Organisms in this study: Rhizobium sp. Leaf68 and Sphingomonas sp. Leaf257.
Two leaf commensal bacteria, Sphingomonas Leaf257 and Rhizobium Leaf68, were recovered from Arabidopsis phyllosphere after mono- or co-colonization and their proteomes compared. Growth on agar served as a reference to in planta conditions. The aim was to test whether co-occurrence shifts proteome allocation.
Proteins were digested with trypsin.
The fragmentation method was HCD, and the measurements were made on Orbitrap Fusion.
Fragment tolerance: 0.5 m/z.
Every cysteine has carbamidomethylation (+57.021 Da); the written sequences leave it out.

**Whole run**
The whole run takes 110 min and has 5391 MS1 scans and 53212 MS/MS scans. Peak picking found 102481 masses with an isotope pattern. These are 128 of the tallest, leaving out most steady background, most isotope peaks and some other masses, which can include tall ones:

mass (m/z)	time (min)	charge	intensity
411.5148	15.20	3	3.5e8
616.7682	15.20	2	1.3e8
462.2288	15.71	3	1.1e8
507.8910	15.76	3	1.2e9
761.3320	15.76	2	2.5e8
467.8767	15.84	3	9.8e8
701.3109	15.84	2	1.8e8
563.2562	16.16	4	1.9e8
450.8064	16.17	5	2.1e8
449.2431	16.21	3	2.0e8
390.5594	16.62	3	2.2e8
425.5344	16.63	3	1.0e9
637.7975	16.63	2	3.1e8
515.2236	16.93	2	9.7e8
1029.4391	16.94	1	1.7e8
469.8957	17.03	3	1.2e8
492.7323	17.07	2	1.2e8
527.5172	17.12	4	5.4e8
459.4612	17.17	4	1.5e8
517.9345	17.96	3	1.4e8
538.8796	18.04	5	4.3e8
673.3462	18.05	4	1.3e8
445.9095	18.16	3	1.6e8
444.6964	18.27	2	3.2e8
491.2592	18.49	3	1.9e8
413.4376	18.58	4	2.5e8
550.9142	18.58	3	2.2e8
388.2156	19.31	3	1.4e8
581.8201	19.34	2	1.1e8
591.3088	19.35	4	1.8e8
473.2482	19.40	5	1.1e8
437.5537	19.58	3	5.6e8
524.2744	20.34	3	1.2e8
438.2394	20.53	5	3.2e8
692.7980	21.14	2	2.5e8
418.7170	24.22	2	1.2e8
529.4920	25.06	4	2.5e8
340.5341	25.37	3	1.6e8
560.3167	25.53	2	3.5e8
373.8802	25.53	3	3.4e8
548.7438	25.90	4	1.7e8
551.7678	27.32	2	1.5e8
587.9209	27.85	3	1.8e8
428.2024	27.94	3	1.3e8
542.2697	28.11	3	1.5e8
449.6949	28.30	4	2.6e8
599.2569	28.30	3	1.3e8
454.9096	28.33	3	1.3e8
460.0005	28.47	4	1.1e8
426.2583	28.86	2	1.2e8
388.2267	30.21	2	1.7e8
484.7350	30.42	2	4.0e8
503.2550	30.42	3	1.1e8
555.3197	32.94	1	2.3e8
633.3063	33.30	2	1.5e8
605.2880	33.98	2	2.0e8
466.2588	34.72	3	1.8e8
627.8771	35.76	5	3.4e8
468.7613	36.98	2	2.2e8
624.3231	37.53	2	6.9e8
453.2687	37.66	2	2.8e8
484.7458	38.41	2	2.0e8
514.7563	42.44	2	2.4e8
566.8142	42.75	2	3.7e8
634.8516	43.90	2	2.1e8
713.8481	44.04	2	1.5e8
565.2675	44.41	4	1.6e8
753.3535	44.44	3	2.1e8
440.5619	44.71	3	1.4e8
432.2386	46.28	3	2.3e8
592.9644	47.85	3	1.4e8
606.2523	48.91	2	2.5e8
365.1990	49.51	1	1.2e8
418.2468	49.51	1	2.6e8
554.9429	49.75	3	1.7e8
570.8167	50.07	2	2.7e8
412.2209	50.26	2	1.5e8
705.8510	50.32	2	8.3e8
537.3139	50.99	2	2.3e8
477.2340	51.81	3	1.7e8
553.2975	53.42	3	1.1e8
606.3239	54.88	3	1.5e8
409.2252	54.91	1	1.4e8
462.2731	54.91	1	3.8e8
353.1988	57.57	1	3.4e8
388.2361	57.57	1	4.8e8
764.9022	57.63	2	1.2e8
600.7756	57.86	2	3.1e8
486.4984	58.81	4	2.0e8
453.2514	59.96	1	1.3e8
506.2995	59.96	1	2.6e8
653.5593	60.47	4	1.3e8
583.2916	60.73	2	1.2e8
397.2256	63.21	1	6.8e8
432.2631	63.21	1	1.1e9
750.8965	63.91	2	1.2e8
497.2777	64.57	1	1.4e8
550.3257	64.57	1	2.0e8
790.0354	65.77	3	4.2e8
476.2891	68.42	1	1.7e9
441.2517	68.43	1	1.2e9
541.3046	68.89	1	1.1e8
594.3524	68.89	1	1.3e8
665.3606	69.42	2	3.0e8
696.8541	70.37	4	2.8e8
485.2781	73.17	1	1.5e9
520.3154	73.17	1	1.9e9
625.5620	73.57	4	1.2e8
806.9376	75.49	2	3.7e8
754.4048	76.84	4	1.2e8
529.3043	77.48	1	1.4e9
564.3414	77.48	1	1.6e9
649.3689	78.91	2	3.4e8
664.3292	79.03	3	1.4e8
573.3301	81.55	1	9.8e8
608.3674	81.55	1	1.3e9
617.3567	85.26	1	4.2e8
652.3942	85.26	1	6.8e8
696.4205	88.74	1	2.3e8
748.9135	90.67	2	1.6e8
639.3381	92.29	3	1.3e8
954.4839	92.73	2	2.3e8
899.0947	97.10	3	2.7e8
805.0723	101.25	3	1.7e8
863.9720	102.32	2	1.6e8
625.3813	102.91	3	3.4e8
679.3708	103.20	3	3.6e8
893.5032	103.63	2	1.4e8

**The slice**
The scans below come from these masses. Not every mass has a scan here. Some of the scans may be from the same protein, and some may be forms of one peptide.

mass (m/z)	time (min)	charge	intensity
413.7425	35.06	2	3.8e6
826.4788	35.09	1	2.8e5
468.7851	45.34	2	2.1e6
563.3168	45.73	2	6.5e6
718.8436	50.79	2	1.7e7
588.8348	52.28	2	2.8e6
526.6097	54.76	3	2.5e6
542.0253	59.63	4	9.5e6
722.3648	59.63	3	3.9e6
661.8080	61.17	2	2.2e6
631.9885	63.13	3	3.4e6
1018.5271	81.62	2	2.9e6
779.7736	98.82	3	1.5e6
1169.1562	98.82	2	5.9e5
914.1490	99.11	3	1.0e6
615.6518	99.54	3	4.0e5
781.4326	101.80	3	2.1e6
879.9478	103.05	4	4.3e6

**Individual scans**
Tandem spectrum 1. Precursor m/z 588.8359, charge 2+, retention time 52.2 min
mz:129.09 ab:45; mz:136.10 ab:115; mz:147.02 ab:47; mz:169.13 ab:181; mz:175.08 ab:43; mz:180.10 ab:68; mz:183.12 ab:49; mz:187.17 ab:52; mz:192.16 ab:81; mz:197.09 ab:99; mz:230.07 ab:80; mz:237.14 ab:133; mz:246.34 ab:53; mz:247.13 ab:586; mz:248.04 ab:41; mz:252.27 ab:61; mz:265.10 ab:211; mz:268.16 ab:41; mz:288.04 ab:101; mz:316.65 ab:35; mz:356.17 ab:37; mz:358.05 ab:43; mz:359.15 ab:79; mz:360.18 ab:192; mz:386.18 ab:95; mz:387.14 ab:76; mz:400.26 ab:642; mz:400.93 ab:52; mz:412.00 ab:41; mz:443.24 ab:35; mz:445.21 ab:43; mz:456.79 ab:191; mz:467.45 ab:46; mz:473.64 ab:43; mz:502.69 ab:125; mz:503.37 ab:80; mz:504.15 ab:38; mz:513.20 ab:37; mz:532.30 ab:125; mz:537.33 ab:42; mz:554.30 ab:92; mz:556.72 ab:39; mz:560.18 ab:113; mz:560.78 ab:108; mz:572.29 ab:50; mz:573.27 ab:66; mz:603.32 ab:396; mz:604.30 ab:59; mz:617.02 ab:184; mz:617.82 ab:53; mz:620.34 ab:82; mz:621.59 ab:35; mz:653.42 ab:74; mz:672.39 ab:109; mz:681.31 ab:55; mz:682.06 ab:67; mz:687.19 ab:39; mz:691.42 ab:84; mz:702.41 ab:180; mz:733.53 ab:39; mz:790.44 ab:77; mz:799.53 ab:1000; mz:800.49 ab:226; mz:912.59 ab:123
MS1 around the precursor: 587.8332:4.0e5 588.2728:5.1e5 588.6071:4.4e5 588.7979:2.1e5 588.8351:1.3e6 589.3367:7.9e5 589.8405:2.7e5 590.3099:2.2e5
What each peak is: 147.02 (y1); 445.21 (y4); 532.30 (y5); 603.32 (y6); 702.41 (y7); 799.53 (y8); 400.26 (y8++); 912.59 (y9); 456.79 (y9++); 265.10 (b2); 129.09 (y1-H2O); 356.17 (y3-H2O); 247.13 (b2-H2O); 360.18 (b3-H2O); 237.14 (a2); 604.30 (y6 isotope); 800.49 (y8 isotope)
Candidate peptides: {"YTLPVASAQVK": "99%"}
Source protein: 3-phosphoshikimate 1-carboxyvinyltransferase (aroA, A0A7Y7QT68, Sphingomonas sanguinis)

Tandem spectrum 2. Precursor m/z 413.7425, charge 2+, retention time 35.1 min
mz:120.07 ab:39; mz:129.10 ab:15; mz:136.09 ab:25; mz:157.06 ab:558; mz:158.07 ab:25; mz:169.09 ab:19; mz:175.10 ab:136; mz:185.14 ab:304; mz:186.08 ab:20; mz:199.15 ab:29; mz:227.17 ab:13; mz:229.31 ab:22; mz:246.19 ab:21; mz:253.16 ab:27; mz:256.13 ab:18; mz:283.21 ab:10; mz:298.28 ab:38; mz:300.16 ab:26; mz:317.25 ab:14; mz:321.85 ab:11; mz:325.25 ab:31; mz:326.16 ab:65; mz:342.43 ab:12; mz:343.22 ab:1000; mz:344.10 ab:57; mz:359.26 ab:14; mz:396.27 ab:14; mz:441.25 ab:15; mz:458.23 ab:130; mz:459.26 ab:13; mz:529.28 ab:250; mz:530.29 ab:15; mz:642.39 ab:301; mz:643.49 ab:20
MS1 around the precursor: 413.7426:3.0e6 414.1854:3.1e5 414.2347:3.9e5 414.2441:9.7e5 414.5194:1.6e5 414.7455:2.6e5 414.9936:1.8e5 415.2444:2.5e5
What each peak is: 175.10 (y1); 246.19 (y2); 343.22 (y3); 458.23 (y4); 529.28 (y5); 642.39 (y6); 185.14 (b2); 298.28 (b3); 325.25 (y3-H2O); 326.16 (y3-NH3); 157.06 (a2); 459.26 (y4 isotope); 530.29 (y5 isotope); 643.49 (y6 isotope)
Candidate peptides: {"ALLADPAR": "99%"}
Source protein: Ribonuclease D (N4G62_16630, A0ABU5LUQ8, Sphingomonas sanguinis)

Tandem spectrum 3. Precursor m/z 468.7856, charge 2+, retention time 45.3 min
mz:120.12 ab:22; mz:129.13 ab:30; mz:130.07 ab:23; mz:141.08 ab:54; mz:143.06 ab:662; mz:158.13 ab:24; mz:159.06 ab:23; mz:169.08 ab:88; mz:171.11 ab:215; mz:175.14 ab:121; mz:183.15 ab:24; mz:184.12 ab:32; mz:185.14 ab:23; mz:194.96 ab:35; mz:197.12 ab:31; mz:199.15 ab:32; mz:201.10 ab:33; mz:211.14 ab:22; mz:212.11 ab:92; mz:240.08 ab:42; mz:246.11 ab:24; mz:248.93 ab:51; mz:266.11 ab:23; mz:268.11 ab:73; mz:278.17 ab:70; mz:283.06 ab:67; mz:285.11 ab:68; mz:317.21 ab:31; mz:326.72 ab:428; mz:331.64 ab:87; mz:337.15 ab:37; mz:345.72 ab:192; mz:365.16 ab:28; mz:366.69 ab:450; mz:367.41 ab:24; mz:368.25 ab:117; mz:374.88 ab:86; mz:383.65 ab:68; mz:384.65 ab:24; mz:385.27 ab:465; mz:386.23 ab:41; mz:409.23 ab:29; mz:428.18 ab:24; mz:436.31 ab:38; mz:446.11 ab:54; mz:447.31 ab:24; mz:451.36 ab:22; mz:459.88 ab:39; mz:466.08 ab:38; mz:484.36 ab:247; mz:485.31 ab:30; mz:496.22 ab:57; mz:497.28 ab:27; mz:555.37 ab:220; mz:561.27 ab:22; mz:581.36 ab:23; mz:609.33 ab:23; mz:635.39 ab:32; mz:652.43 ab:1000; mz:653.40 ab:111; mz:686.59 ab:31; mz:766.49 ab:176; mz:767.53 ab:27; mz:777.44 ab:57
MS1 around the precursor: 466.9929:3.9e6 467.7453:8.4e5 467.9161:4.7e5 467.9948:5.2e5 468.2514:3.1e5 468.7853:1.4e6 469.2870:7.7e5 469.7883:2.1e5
What each peak is: 175.14 (y1); 385.27 (y3); 484.36 (y4); 555.37 (y5); 652.43 (y6); 326.72 (y6++); 766.49 (y7); 171.11 (b2); 285.11 (b3); 158.13 (y1-NH3); 368.25 (y3-NH3); 635.39 (y6-NH3); 268.11 (b3-NH3); 365.16 (b4-NH3); 436.31 (b5-NH3); 143.06 (a2); 386.23 (y3 isotope); 485.31 (y4 isotope); 653.40 (y6 isotope); 767.53 (y7 isotope)
Candidate peptides: {"GINPAVPIR": "99%"}
Source protein: 3-phosphoshikimate 1-carboxyvinyltransferase (aroA, A0A7Y7QT68, Sphingomonas sanguinis)

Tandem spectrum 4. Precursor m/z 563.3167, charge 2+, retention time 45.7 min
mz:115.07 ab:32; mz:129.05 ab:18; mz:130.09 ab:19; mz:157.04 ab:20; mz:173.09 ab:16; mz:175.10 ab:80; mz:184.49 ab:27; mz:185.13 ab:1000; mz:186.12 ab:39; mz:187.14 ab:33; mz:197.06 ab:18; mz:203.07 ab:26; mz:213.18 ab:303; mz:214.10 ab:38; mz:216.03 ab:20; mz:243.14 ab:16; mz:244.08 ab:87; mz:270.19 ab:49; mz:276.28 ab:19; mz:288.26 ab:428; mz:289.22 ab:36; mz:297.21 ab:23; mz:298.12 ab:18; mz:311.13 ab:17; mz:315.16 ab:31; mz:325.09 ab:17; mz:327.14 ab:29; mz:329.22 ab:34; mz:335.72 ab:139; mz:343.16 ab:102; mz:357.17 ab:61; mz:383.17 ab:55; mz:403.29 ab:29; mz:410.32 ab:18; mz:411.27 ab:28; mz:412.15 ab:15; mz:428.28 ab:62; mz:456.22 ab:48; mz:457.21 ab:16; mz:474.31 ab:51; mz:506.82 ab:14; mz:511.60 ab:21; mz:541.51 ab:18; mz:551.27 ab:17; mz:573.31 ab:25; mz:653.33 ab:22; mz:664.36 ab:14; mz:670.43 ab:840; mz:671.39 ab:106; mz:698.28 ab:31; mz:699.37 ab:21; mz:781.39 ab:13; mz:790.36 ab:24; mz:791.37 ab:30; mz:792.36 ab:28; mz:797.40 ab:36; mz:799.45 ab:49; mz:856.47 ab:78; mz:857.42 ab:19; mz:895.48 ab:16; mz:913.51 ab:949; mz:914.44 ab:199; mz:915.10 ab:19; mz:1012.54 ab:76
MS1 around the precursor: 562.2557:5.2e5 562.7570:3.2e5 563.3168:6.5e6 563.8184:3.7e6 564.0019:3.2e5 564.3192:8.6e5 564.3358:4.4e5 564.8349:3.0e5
What each peak is: 175.10 (y1); 288.26 (y2); 403.29 (y3); 474.31 (y4); 573.31 (y5); 670.43 (y6); 335.72 (y6++); 799.45 (y7); 856.47 (y8); 913.51 (y9); 1012.54 (y10); 213.18 (b2); 327.14 (b4); 456.22 (b5); 653.33 (y6-NH3); 185.13 (a2); 428.28 (a5); 671.39 (y6 isotope); 857.42 (y8 isotope); 914.44 (y9 isotope)
Candidate peptides: {"IVGGEPVADLR": "99%"}
Source protein: 3-phosphoshikimate 1-carboxyvinyltransferase (aroA, A0A7Y7QT68, Sphingomonas sanguinis)

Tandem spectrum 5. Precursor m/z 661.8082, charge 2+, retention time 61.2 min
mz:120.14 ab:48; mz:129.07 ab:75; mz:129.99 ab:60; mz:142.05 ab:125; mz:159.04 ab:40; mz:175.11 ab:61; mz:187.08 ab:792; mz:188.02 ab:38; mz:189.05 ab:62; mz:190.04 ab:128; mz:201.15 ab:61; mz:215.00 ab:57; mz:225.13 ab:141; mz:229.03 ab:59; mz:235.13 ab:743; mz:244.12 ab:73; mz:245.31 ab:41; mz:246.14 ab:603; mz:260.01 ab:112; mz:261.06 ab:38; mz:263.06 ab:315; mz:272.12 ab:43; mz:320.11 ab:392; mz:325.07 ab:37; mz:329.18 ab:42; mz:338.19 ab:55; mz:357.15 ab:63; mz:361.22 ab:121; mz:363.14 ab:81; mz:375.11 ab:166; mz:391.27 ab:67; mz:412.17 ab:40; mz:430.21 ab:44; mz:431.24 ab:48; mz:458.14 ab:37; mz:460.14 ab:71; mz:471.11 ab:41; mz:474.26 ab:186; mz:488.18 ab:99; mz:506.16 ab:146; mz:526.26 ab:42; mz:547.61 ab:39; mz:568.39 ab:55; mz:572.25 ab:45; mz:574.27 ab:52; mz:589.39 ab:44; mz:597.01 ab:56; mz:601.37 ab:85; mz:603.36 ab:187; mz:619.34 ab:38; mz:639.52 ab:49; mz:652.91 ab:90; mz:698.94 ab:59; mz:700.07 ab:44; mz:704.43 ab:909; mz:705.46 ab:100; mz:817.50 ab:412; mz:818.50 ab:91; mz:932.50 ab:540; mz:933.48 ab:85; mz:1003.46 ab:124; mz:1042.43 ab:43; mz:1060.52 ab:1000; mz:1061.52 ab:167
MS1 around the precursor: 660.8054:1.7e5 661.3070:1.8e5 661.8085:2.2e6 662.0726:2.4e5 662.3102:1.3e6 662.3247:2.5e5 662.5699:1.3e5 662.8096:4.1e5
What each peak is: 175.11 (y1); 246.14 (y2); 361.22 (y3); 474.26 (y4); 603.36 (y5); 704.43 (y6); 817.50 (y7); 932.50 (y8); 1003.46 (y9); 1060.52 (y10); 263.06 (b2); 320.11 (b3); 391.27 (b4); 506.16 (b5); 619.34 (b6); 229.03 (y2-NH3); 1042.43 (y10-H2O); 488.18 (b5-H2O); 601.37 (b6-H2O); 235.13 (a2); 363.14 (a4); 652.91 (prec-H2O++); 705.46 (y6 isotope); 818.50 (y7 isotope); 933.48 (y8 isotope); 1061.52 (y10 isotope)
Candidate peptides: {"MMGADITELDAR": "99%"}
Source protein: 3-phosphoshikimate 1-carboxyvinyltransferase (aroA, A0A7Y7QT68, Sphingomonas sanguinis)

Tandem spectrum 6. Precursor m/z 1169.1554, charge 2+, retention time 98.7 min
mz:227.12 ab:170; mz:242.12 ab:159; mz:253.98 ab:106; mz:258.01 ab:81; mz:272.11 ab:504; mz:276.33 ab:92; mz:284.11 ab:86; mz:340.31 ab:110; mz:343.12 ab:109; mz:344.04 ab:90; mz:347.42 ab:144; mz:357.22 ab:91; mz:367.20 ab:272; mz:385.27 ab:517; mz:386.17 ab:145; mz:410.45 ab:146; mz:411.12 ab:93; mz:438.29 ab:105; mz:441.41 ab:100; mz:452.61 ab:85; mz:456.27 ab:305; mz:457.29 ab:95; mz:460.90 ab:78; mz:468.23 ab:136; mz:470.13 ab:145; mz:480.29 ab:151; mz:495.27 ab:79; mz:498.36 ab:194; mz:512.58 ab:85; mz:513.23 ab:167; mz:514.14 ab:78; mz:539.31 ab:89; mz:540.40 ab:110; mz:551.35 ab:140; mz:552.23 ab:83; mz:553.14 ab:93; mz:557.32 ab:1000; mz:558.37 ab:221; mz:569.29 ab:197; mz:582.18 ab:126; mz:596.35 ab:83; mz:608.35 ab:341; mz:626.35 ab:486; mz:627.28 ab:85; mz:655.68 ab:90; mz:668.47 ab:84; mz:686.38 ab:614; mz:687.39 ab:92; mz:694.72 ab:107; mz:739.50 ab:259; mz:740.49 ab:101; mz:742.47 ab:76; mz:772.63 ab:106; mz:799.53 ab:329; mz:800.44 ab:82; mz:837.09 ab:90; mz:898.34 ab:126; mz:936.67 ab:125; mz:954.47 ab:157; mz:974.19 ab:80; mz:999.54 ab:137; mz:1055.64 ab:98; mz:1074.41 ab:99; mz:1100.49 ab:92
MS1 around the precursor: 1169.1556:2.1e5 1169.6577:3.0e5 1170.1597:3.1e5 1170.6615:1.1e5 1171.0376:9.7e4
What each peak is: 557.32 (y5); 686.38 (y6); 799.53 (y7); 999.54 (y9); 1100.49 (y10); 272.11 (b3); 385.27 (b4); 498.36 (b5); 569.29 (b6); 626.35 (b7); 739.50 (b8); 954.47 (b10); 539.31 (y5-H2O); 367.20 (b4-H2O); 480.29 (b5-H2O); 551.35 (b6-H2O); 608.35 (b7-H2O); 357.22 (a4); 386.17 (b4 isotope); 558.37 (y5 isotope); 627.28 (b7 isotope); 687.39 (y6 isotope); 740.49 (b8 isotope); 800.44 (y7 isotope)
Candidate peptides: {"SAILLAGLNTPGETTVIEPIATR": "99%"}
Source protein: 3-phosphoshikimate 1-carboxyvinyltransferase (aroA, A0A7Y7QT68, Sphingomonas sanguinis)

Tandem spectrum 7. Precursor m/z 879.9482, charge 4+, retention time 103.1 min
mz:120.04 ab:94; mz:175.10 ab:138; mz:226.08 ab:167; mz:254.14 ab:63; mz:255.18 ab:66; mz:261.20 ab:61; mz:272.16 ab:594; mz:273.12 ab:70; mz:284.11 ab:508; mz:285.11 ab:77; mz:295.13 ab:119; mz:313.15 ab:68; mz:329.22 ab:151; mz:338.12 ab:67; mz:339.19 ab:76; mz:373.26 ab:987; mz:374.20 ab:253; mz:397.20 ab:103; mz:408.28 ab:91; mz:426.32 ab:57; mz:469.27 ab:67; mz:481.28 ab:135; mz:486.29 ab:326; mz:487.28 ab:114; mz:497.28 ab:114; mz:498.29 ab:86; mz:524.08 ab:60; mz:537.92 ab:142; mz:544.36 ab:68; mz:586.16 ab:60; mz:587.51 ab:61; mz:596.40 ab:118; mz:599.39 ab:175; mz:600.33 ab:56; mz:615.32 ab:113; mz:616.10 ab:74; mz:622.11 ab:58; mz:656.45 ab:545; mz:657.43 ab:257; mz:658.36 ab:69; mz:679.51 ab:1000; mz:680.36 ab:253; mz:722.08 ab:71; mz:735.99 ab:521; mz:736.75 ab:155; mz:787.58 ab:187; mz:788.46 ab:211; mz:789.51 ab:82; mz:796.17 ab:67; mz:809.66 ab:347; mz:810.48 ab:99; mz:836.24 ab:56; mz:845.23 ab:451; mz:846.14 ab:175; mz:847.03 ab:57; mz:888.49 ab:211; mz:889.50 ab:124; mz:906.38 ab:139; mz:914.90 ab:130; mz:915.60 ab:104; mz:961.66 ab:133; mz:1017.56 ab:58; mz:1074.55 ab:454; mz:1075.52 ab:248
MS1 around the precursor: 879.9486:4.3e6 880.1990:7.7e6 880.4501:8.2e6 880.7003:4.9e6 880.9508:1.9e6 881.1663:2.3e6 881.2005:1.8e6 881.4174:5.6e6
What each peak is: 175.10 (y1); 272.16 (y2); 373.26 (y3); 486.29 (y4); 599.39 (y5); 656.45 (y6); 787.58 (y7); 888.49 (y8); 1017.56 (y9); 914.90 (y18++); 338.12 (b3); 226.08 (b4++); 295.13 (b5++); 481.28 (b8++); 1074.55 (b9); 537.92 (b9++); 679.51 (b12++); 735.99 (b13++); 809.66 (b14++); 845.23 (b15++); 254.14 (y2-H2O); 255.18 (y2-NH3); 469.27 (y4-NH3); 120.04 (immonium F); 374.20 (y3 isotope); 487.28 (y4 isotope); 600.33 (y5 isotope); 657.43 (y6 isotope); 889.50 (y8 isotope); 1075.52 (b9 isotope)
Candidate peptides: {"TVHLHEEDIPADLFAPGASIAVDTETMGLITPR": "99%"}
Source protein: Ribonuclease D (N4G62_16630, A0ABU5LUQ8, Sphingomonas sanguinis)

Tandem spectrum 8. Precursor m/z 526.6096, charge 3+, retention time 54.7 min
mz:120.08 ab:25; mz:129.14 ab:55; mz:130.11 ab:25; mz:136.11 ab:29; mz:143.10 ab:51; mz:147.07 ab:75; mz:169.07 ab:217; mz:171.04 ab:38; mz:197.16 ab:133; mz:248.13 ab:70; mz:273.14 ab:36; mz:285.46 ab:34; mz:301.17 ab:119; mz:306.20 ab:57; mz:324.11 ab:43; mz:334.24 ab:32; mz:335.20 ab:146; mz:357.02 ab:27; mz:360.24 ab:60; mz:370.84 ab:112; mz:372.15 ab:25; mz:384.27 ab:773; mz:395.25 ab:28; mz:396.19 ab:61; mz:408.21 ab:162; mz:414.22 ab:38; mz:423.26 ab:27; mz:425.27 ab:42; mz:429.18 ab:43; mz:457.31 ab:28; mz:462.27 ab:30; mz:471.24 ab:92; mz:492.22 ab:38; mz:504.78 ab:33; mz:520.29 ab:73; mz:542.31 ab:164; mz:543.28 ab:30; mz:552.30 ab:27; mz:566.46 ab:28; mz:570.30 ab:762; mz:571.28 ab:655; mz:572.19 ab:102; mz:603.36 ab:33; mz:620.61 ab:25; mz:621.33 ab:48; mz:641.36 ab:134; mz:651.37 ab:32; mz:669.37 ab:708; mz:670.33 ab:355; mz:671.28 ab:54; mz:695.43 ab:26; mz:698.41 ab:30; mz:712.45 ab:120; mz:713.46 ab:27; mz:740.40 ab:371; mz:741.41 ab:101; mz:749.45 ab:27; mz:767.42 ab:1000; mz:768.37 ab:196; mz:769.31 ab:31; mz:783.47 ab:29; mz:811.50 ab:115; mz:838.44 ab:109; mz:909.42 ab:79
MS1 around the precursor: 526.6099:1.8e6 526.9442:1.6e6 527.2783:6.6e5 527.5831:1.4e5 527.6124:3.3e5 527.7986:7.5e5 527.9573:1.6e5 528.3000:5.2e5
What each peak is: 147.07 (y1); 248.13 (y2); 408.21 (y3); 571.28 (y4); 670.33 (y5); 767.42 (y6); 384.27 (y6++); 838.44 (y7); 909.42 (y8); 301.17 (b2); 414.22 (b3); 471.24 (b4); 570.30 (b5); 669.37 (b6); 335.20 (b6++); 740.40 (b7); 370.84 (b7++); 811.50 (b8); 129.14 (y1-H2O); 749.45 (y6-H2O); 396.19 (b3-H2O); 552.30 (b5-H2O); 651.37 (b6-H2O); 273.14 (a2); 542.31 (a5); 641.36 (a6); 136.11 (immonium Y); 572.19 (y4 isotope); 671.28 (y5 isotope); 741.41 (b7 isotope); 768.37 (y6 isotope)
Candidate peptides: {"HYLGVVAAPVYCTK": "99%"}
Source protein: Ribonuclease D (N4G62_16630, A0ABU5LUQ8, Sphingomonas sanguinis)

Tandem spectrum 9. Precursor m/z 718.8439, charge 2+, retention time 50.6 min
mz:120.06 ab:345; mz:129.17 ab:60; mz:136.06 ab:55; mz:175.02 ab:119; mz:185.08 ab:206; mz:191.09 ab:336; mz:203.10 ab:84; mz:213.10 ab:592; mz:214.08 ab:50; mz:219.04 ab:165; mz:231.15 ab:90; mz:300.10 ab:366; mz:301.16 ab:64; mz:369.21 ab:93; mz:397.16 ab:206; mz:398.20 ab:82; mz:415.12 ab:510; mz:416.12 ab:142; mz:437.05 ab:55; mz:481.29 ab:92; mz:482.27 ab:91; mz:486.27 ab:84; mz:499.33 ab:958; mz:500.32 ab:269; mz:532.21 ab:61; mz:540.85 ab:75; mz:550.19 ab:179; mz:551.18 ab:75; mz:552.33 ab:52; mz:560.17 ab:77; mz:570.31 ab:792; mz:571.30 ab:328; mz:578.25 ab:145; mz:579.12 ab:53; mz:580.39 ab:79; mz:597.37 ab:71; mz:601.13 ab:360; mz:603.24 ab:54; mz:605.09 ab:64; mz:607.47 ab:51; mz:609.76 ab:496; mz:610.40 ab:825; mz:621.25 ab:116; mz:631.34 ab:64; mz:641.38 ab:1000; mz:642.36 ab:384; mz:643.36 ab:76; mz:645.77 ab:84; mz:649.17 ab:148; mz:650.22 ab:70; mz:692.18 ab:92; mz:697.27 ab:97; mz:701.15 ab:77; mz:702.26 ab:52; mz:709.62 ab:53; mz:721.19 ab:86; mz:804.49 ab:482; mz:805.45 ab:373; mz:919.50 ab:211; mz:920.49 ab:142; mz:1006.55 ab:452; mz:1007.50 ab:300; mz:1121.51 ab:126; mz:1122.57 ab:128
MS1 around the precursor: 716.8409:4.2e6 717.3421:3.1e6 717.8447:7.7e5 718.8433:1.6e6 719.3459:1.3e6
What each peak is: 175.02 (y1); 499.33 (y4); 570.31 (y5); 641.38 (y6); 804.49 (y7); 919.50 (y8); 1006.55 (y9); 1121.51 (y10); 609.76 (y11++); 219.04 (b2); 481.29 (y4-H2O); 191.09 (a2); 136.06 (immonium Y); 571.30 (y5 isotope); 642.36 (y6 isotope); 920.49 (y8 isotope); 1007.50 (y9 isotope)
Candidate peptides: {"FAPDSDYAAPNLR": "99%"}
Source protein: a variant or close relative of Ribonuclease D (N4G62_16630, A0ABU5LUQ8, Sphingomonas sanguinis)

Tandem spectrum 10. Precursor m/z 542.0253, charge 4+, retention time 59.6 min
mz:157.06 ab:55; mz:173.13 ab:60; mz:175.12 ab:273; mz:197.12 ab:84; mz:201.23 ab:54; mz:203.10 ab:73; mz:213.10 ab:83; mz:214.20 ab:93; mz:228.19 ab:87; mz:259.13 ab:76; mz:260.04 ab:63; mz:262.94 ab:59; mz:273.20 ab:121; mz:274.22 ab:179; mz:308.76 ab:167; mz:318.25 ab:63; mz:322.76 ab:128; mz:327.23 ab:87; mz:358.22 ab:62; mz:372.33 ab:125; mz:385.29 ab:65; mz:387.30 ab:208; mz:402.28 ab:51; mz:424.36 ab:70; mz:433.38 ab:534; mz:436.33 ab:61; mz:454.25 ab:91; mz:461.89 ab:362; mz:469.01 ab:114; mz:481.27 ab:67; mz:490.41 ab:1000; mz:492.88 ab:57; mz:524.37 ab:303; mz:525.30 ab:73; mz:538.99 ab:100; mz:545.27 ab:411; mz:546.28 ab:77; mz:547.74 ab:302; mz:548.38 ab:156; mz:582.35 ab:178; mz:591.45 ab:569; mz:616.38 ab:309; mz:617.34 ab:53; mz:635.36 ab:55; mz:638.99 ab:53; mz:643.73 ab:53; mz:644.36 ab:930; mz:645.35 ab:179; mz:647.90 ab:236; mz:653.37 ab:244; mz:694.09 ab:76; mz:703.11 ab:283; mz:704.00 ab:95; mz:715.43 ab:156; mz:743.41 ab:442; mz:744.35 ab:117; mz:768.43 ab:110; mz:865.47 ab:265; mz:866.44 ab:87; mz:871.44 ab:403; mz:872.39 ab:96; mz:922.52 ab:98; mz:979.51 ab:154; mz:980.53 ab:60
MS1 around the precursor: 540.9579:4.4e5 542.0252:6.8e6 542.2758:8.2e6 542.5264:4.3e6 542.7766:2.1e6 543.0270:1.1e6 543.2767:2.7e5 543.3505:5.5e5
What each peak is: 175.12 (y1); 274.22 (y2); 387.30 (y3); 524.37 (y4); 653.37 (y5); 768.43 (y6); 865.47 (y7); 433.38 (y7++); 922.52 (y8); 461.89 (y8++); 979.51 (y9); 490.41 (y9++); 547.74 (y10++); 591.45 (y11++); 647.90 (y12++); 385.29 (b3); 545.27 (b4); 273.20 (b4++); 644.36 (b5); 322.76 (b5++); 743.41 (b6); 372.33 (b6++); 871.44 (b7); 436.33 (b7++); 492.88 (b8++); 157.06 (y1-H2O); 635.36 (y5-H2O); 481.27 (y9-H2O++); 538.99 (y10-H2O++); 582.35 (y11-H2O++); 638.99 (y12-H2O++); 616.38 (a5); 715.43 (a6); 327.23 (y5++ or y9+++); 525.30 (y4 isotope); 546.28 (b4 isotope); 645.35 (b5 isotope); 744.35 (b6 isotope); 866.44 (y7 isotope); 872.39 (b7 isotope); 980.53 (y9 isotope)
Candidate peptides: {"DRLCVVQLSDGGPDEHLVR": "99%"}
Source protein: Ribonuclease D (N4G62_16630, A0ABU5LUQ8, Sphingomonas sanguinis)

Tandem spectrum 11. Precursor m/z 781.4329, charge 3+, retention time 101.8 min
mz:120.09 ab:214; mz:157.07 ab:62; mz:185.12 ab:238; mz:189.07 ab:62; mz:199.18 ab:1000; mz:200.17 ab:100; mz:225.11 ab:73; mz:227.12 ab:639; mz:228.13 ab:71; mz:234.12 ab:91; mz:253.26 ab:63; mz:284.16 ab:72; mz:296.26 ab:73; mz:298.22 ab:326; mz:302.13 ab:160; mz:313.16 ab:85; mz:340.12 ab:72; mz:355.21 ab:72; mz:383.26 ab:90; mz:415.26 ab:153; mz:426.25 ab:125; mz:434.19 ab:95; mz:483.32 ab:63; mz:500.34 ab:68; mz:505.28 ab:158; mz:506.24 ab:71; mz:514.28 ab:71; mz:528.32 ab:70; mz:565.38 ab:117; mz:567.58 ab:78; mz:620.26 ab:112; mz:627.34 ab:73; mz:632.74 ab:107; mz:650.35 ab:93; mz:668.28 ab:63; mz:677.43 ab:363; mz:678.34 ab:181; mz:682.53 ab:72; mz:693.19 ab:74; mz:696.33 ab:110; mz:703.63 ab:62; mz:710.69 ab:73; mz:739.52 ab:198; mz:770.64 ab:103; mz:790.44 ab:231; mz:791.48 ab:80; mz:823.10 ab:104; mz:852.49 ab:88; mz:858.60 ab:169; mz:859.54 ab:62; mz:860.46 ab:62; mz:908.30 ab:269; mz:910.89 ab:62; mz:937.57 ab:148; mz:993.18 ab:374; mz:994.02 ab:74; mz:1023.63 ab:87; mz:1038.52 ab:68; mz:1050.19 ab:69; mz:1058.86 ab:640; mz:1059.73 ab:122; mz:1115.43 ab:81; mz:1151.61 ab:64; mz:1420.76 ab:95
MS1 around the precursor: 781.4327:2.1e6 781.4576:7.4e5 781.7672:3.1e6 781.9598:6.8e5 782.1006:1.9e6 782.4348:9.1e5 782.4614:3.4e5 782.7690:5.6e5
What each peak is: 234.12 (y2); 434.19 (y4); 505.28 (y5); 253.26 (y5++); 620.26 (y6); 677.43 (y7); 790.44 (y8); 937.57 (y9); 1038.52 (y10); 1420.76 (y14); 823.10 (y16++); 858.60 (y17++); 908.30 (y18++); 993.18 (y20++); 1058.86 (y21++); 1115.43 (y22++); 227.12 (b2); 415.26 (b4); 528.32 (b5); 627.34 (b6); 703.63 (b14++); 770.64 (y15-H2O++); 340.12 (b3-H2O); 199.18 (a2); 500.34 (a5); 120.09 (immonium F); 506.24 (y5 isotope); 678.34 (y7 isotope); 791.48 (y8 isotope)
Candidate peptides: {"LLMGLVASHPITATFIGDASLSK": "99%"}
Source protein: 3-phosphoshikimate 1-carboxyvinyltransferase (aroA, A0A7Y7QT68, Sphingomonas sanguinis)

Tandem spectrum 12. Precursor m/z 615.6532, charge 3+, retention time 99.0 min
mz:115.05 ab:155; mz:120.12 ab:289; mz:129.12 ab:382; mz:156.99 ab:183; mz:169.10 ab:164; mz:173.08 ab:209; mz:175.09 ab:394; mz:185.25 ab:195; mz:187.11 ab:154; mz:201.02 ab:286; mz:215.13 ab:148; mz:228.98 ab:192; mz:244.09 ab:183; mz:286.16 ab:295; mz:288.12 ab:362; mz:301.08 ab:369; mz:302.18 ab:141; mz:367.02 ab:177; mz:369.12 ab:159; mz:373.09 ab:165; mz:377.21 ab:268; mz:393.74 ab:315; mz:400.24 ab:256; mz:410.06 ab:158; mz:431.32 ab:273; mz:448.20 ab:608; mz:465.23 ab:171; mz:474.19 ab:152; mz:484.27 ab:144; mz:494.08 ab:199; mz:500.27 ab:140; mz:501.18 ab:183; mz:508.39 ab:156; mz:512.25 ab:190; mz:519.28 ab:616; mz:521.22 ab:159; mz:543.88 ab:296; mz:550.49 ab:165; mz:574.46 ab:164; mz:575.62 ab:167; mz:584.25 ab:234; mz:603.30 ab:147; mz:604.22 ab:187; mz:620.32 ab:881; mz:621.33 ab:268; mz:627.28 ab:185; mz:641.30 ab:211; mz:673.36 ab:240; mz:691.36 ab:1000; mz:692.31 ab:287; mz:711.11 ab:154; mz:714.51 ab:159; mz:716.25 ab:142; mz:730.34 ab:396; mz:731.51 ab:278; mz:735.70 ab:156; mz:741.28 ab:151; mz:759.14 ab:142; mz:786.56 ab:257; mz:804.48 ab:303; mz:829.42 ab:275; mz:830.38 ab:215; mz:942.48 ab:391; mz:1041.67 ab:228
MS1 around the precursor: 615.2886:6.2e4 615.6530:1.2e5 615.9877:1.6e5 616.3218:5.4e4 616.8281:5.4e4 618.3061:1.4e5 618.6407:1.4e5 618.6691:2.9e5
What each peak is: 175.09 (y1); 377.21 (y3); 448.20 (y4); 519.28 (y5); 620.32 (y6); 691.36 (y7); 804.48 (y8); 574.46 (y11++); 286.16 (b3); 641.30 (b6); 942.48 (b9); 521.22 (b10++); 288.12 (y2-H2O); 673.36 (y7-H2O); 512.25 (b5 or b10-H2O++); 603.30 (y6-NH3 or y12++); 621.33 (y6 isotope); 692.31 (y7 isotope)
Candidate peptides: {"VEGLLEGEDVLATAAAMR": "99%"}
Source protein: 3-phosphoshikimate 1-carboxyvinyltransferase (aroA, A0A7Y7QT68, Sphingomonas sanguinis)

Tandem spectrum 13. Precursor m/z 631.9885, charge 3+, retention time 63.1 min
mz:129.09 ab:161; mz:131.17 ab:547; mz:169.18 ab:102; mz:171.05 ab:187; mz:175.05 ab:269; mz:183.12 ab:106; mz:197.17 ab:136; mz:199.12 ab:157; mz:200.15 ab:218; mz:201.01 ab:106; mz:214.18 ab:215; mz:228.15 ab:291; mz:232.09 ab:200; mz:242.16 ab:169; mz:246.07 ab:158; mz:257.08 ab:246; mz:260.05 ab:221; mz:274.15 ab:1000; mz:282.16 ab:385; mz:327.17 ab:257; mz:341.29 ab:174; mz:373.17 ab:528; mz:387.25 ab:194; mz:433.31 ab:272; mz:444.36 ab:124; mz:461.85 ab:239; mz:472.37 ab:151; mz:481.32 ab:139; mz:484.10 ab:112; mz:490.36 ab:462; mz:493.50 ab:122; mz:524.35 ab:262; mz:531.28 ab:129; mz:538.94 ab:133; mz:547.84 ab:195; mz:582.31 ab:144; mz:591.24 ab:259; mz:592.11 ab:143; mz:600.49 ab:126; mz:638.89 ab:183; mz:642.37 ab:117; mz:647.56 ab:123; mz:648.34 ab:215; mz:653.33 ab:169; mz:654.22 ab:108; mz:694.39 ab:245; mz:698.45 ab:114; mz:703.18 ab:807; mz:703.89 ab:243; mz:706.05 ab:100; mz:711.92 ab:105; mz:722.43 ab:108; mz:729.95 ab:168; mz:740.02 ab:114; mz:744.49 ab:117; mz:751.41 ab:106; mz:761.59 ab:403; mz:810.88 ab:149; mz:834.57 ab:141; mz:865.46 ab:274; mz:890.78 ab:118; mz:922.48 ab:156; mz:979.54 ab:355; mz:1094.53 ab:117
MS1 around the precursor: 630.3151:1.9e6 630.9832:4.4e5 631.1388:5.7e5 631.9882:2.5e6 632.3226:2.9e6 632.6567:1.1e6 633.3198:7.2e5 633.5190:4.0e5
Against scan 10, this peptide measures about 271.13 Da lighter. Shared peaks include that scan's y7, y7++, y8, y8++, y9, y9++, y10++ and y11++. Shifted by that mass: scan 10's b5 to 373.17 (b3 here), b6 to 472.37 (b4 here).
What each peak is: 175.05 (y1); 387.25 (y3); 524.35 (y4); 653.33 (y5); 865.46 (y7); 433.31 (y7++); 922.48 (y8); 461.85 (y8++); 979.54 (y9); 490.36 (y9++); 1094.53 (y10); 547.84 (y10++); 591.24 (y11++); 711.92 (y13++); 761.59 (y14++); 373.17 (b3); 472.37 (b4); 751.41 (y6-NH3); 246.07 (a2); 274.15 (y2 or b2); 327.17 (y5++ or y9+++); 582.31 (b5-H2O or y11-H2O++); 810.88 (y15++ or b15++)
Candidate peptides: {"LCVVQLSDGGPDEHLVR": "99%"}
Source protein: Ribonuclease D (N4G62_16630, A0ABU5LUQ8, Sphingomonas sanguinis)

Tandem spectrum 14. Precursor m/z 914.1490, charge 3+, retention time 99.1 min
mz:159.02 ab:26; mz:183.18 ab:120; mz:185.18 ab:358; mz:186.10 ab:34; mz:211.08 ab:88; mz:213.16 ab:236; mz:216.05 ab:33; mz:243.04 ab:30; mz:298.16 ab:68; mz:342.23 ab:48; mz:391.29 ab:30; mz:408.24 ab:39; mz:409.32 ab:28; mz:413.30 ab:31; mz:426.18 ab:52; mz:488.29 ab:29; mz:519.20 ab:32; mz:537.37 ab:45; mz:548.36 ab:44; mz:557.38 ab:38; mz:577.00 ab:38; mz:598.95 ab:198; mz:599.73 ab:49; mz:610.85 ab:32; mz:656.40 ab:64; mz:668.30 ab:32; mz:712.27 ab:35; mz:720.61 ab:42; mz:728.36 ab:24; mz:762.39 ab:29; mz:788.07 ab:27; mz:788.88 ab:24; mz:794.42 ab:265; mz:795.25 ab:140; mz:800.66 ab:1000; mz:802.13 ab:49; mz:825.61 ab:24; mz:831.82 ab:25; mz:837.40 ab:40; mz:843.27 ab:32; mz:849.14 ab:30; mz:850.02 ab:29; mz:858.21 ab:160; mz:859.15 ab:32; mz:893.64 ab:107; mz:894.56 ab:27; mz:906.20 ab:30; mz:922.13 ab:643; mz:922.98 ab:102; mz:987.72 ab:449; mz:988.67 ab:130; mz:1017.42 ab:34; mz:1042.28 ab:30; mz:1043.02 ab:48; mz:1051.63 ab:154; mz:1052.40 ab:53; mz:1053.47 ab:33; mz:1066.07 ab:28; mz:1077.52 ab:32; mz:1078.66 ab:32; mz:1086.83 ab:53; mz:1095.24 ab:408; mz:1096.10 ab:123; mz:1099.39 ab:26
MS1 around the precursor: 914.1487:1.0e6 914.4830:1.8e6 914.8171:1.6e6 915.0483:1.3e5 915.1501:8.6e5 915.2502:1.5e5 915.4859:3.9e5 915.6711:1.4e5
What each peak is: 728.36 (y6); 598.95 (y11++); 656.40 (y12++); 720.61 (y13++); 794.42 (y14++); 858.21 (y15++); 893.64 (y16++); 922.13 (y17++); 987.72 (y18++); 1051.63 (y19++); 1095.24 (y20++); 800.66 (y22+++); 213.16 (b2); 342.23 (b3); 1078.66 (y10-NH3); 185.18 (a2)
Candidate peptides: {"VIEPLSQMGAQFQDTPGGRLPLMVR": "99%"}
Source protein: 3-phosphoshikimate 1-carboxyvinyltransferase (aroA, A0A7Y7QT68, Sphingomonas sanguinis)

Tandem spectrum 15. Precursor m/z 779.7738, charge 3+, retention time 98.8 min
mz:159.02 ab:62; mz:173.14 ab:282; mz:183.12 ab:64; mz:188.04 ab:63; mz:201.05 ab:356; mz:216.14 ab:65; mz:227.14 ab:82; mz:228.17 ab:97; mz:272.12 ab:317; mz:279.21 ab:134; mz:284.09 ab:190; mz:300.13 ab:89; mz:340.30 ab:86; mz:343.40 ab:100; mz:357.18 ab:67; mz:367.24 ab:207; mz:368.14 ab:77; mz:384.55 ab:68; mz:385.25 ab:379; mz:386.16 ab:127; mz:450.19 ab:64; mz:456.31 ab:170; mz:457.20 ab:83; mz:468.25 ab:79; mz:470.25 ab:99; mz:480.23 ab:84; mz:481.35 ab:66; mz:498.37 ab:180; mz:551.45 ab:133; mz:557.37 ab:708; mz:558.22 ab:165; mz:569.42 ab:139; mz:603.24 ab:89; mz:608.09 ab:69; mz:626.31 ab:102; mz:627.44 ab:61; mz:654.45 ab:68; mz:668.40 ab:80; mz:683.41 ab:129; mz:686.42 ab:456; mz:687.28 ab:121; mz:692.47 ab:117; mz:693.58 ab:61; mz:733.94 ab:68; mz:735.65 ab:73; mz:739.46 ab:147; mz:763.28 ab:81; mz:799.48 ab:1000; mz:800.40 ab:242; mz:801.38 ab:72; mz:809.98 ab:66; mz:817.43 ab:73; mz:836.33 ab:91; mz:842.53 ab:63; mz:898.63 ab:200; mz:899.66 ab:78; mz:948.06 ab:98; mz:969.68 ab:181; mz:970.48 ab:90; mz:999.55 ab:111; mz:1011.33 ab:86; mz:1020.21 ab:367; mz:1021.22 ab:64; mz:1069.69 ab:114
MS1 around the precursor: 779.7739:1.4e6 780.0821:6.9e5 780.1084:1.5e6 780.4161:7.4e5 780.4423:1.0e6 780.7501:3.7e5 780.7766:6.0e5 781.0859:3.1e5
Same neutral mass as scan 6, at another charge and at about the same time. The peaks in common include scan 6's b5, b6, b7, b8, y5, y6, y7 and y9.
What each peak is: 557.37 (y5); 279.21 (y5++); 686.42 (y6); 799.48 (y7); 898.63 (y8); 999.55 (y9); 692.47 (y13++); 159.02 (b2); 272.12 (b3); 385.25 (b4); 498.37 (b5); 569.42 (b6); 626.31 (b7); 739.46 (b8); 668.40 (y6-H2O); 683.41 (y13-H2O++); 733.94 (y14-H2O++); 367.24 (b4-H2O); 817.43 (b17-H2O++); 386.16 (b4 isotope); 558.22 (y5 isotope); 687.28 (y6 isotope); 800.40 (y7 isotope); 899.66 (y8 isotope)
Candidate peptides: {"SAILLAGLNTPGETTVIEPIATR": "99%"}
Source protein: 3-phosphoshikimate 1-carboxyvinyltransferase (aroA, A0A7Y7QT68, Sphingomonas sanguinis)

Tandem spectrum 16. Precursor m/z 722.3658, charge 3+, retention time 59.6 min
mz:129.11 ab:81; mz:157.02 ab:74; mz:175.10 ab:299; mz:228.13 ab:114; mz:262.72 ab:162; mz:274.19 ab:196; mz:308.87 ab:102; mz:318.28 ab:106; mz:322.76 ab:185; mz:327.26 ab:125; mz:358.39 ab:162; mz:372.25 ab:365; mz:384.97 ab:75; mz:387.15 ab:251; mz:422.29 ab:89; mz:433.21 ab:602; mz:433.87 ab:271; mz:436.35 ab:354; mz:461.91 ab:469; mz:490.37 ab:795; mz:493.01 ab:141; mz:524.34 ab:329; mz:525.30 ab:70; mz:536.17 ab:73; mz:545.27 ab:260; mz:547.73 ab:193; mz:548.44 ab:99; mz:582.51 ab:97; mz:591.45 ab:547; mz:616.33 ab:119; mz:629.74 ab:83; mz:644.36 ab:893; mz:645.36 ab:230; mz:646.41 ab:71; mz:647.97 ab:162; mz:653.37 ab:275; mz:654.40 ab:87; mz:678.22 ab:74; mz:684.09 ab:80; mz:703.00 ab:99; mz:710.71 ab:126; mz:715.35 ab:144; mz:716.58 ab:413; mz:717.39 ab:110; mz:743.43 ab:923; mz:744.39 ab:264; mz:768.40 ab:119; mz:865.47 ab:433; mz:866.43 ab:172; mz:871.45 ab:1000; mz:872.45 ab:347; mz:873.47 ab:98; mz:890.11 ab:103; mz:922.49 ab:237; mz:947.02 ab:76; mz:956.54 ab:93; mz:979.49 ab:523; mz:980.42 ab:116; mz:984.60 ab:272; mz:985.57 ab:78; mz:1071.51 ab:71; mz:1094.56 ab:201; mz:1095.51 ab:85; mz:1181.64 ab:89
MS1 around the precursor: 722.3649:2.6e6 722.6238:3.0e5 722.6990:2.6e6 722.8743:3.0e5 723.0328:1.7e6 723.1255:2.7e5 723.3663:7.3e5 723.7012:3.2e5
Same neutral mass as scan 10, at another charge and at about the same time. Recurring here: that scan's y7++, y8, y8++, y9, y9++, y10++, y11++ and y12++.
What each peak is: 175.10 (y1); 274.19 (y2); 387.15 (y3); 524.34 (y4); 262.72 (y4++); 653.37 (y5); 768.40 (y6); 384.97 (y6++); 865.47 (y7); 433.21 (y7++); 922.49 (y8); 461.91 (y8++); 979.49 (y9); 490.37 (y9++); 1094.56 (y10); 547.73 (y10++); 1181.64 (y11); 591.45 (y11++); 647.97 (y12++); 684.09 (y18+++); 545.27 (b4); 644.36 (b5); 322.76 (b5++); 743.43 (b6); 372.25 (b6++); 871.45 (b7); 436.35 (b7++); 984.60 (b8); 493.01 (b8++); 1071.51 (b9); 536.17 (b9++); 890.11 (b16++); 157.02 (y1-H2O); 703.00 (y13-H2O++); 616.33 (a5); 956.54 (a8); 327.26 (y5++ or y9+++); 716.58 (prec-H2O+++); 525.30 (y4 isotope); 645.36 (b5 isotope); 654.40 (y5 isotope); 744.39 (b6 isotope); 866.43 (y7 isotope); 872.45 (b7 isotope); 980.42 (y9 isotope); 985.57 (b8 isotope); 1095.51 (y10 isotope)
Candidate peptides: {"DRLCVVQLSDGGPDEHLVR": "99%"}
Source protein: Ribonuclease D (N4G62_16630, A0ABU5LUQ8, Sphingomonas sanguinis)

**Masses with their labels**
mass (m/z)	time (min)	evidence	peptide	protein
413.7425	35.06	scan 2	ALLADPAR	Ribonuclease D (A0ABU5LUQ8)
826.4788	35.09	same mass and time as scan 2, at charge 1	ALLADPAR	Ribonuclease D (A0ABU5LUQ8)
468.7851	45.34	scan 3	GINPAVPIR	aroA
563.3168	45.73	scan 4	IVGGEPVADLR	aroA
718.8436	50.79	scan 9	FAPDSDYAAPNLR	a variant or close relative of Ribonuclease D (A0ABU5LUQ8)
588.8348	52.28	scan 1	YTLPVASAQVK	aroA
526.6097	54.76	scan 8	HYLGVVAAPVYCTK	Ribonuclease D (A0ABU5LUQ8)
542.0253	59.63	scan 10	DRLCVVQLSDGGPDEHLVR	Ribonuclease D (A0ABU5LUQ8)
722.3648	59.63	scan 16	DRLCVVQLSDGGPDEHLVR	Ribonuclease D (A0ABU5LUQ8)
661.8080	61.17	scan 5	MMGADITELDAR	aroA
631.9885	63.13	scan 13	LCVVQLSDGGPDEHLVR	Ribonuclease D (A0ABU5LUQ8)
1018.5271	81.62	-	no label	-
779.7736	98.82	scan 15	SAILLAGLNTPGETTVIEPIATR	aroA
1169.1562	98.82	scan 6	SAILLAGLNTPGETTVIEPIATR	aroA
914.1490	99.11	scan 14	VIEPLSQMGAQFQDTPGGRLPLMVR	aroA
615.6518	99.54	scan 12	VEGLLEGEDVLATAAAMR	aroA
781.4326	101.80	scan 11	LLMGLVASHPITATFIGDASLSK	aroA
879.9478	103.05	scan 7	TVHLHEEDIPADLFAPGASIAVDTETMGLITPR	Ribonuclease D (A0ABU5LUQ8)

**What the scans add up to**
- Scans 1, 3, 4, 5, 6, 11, 12, 14 and 15: 8 peptides of 3-phosphoshikimate 1-carboxyvinyltransferase (aroA, A0A7Y7QT68, Sphingomonas sanguinis). These scans cover residues 46-63, 105-127, 133-200 and 282-304 of its 443 residues.
- Scans 2, 7, 8, 9, 10, 13 and 16: 6 peptides of Ribonuclease D (N4G62_16630, A0ABU5LUQ8, Sphingomonas sanguinis) or of its close relatives.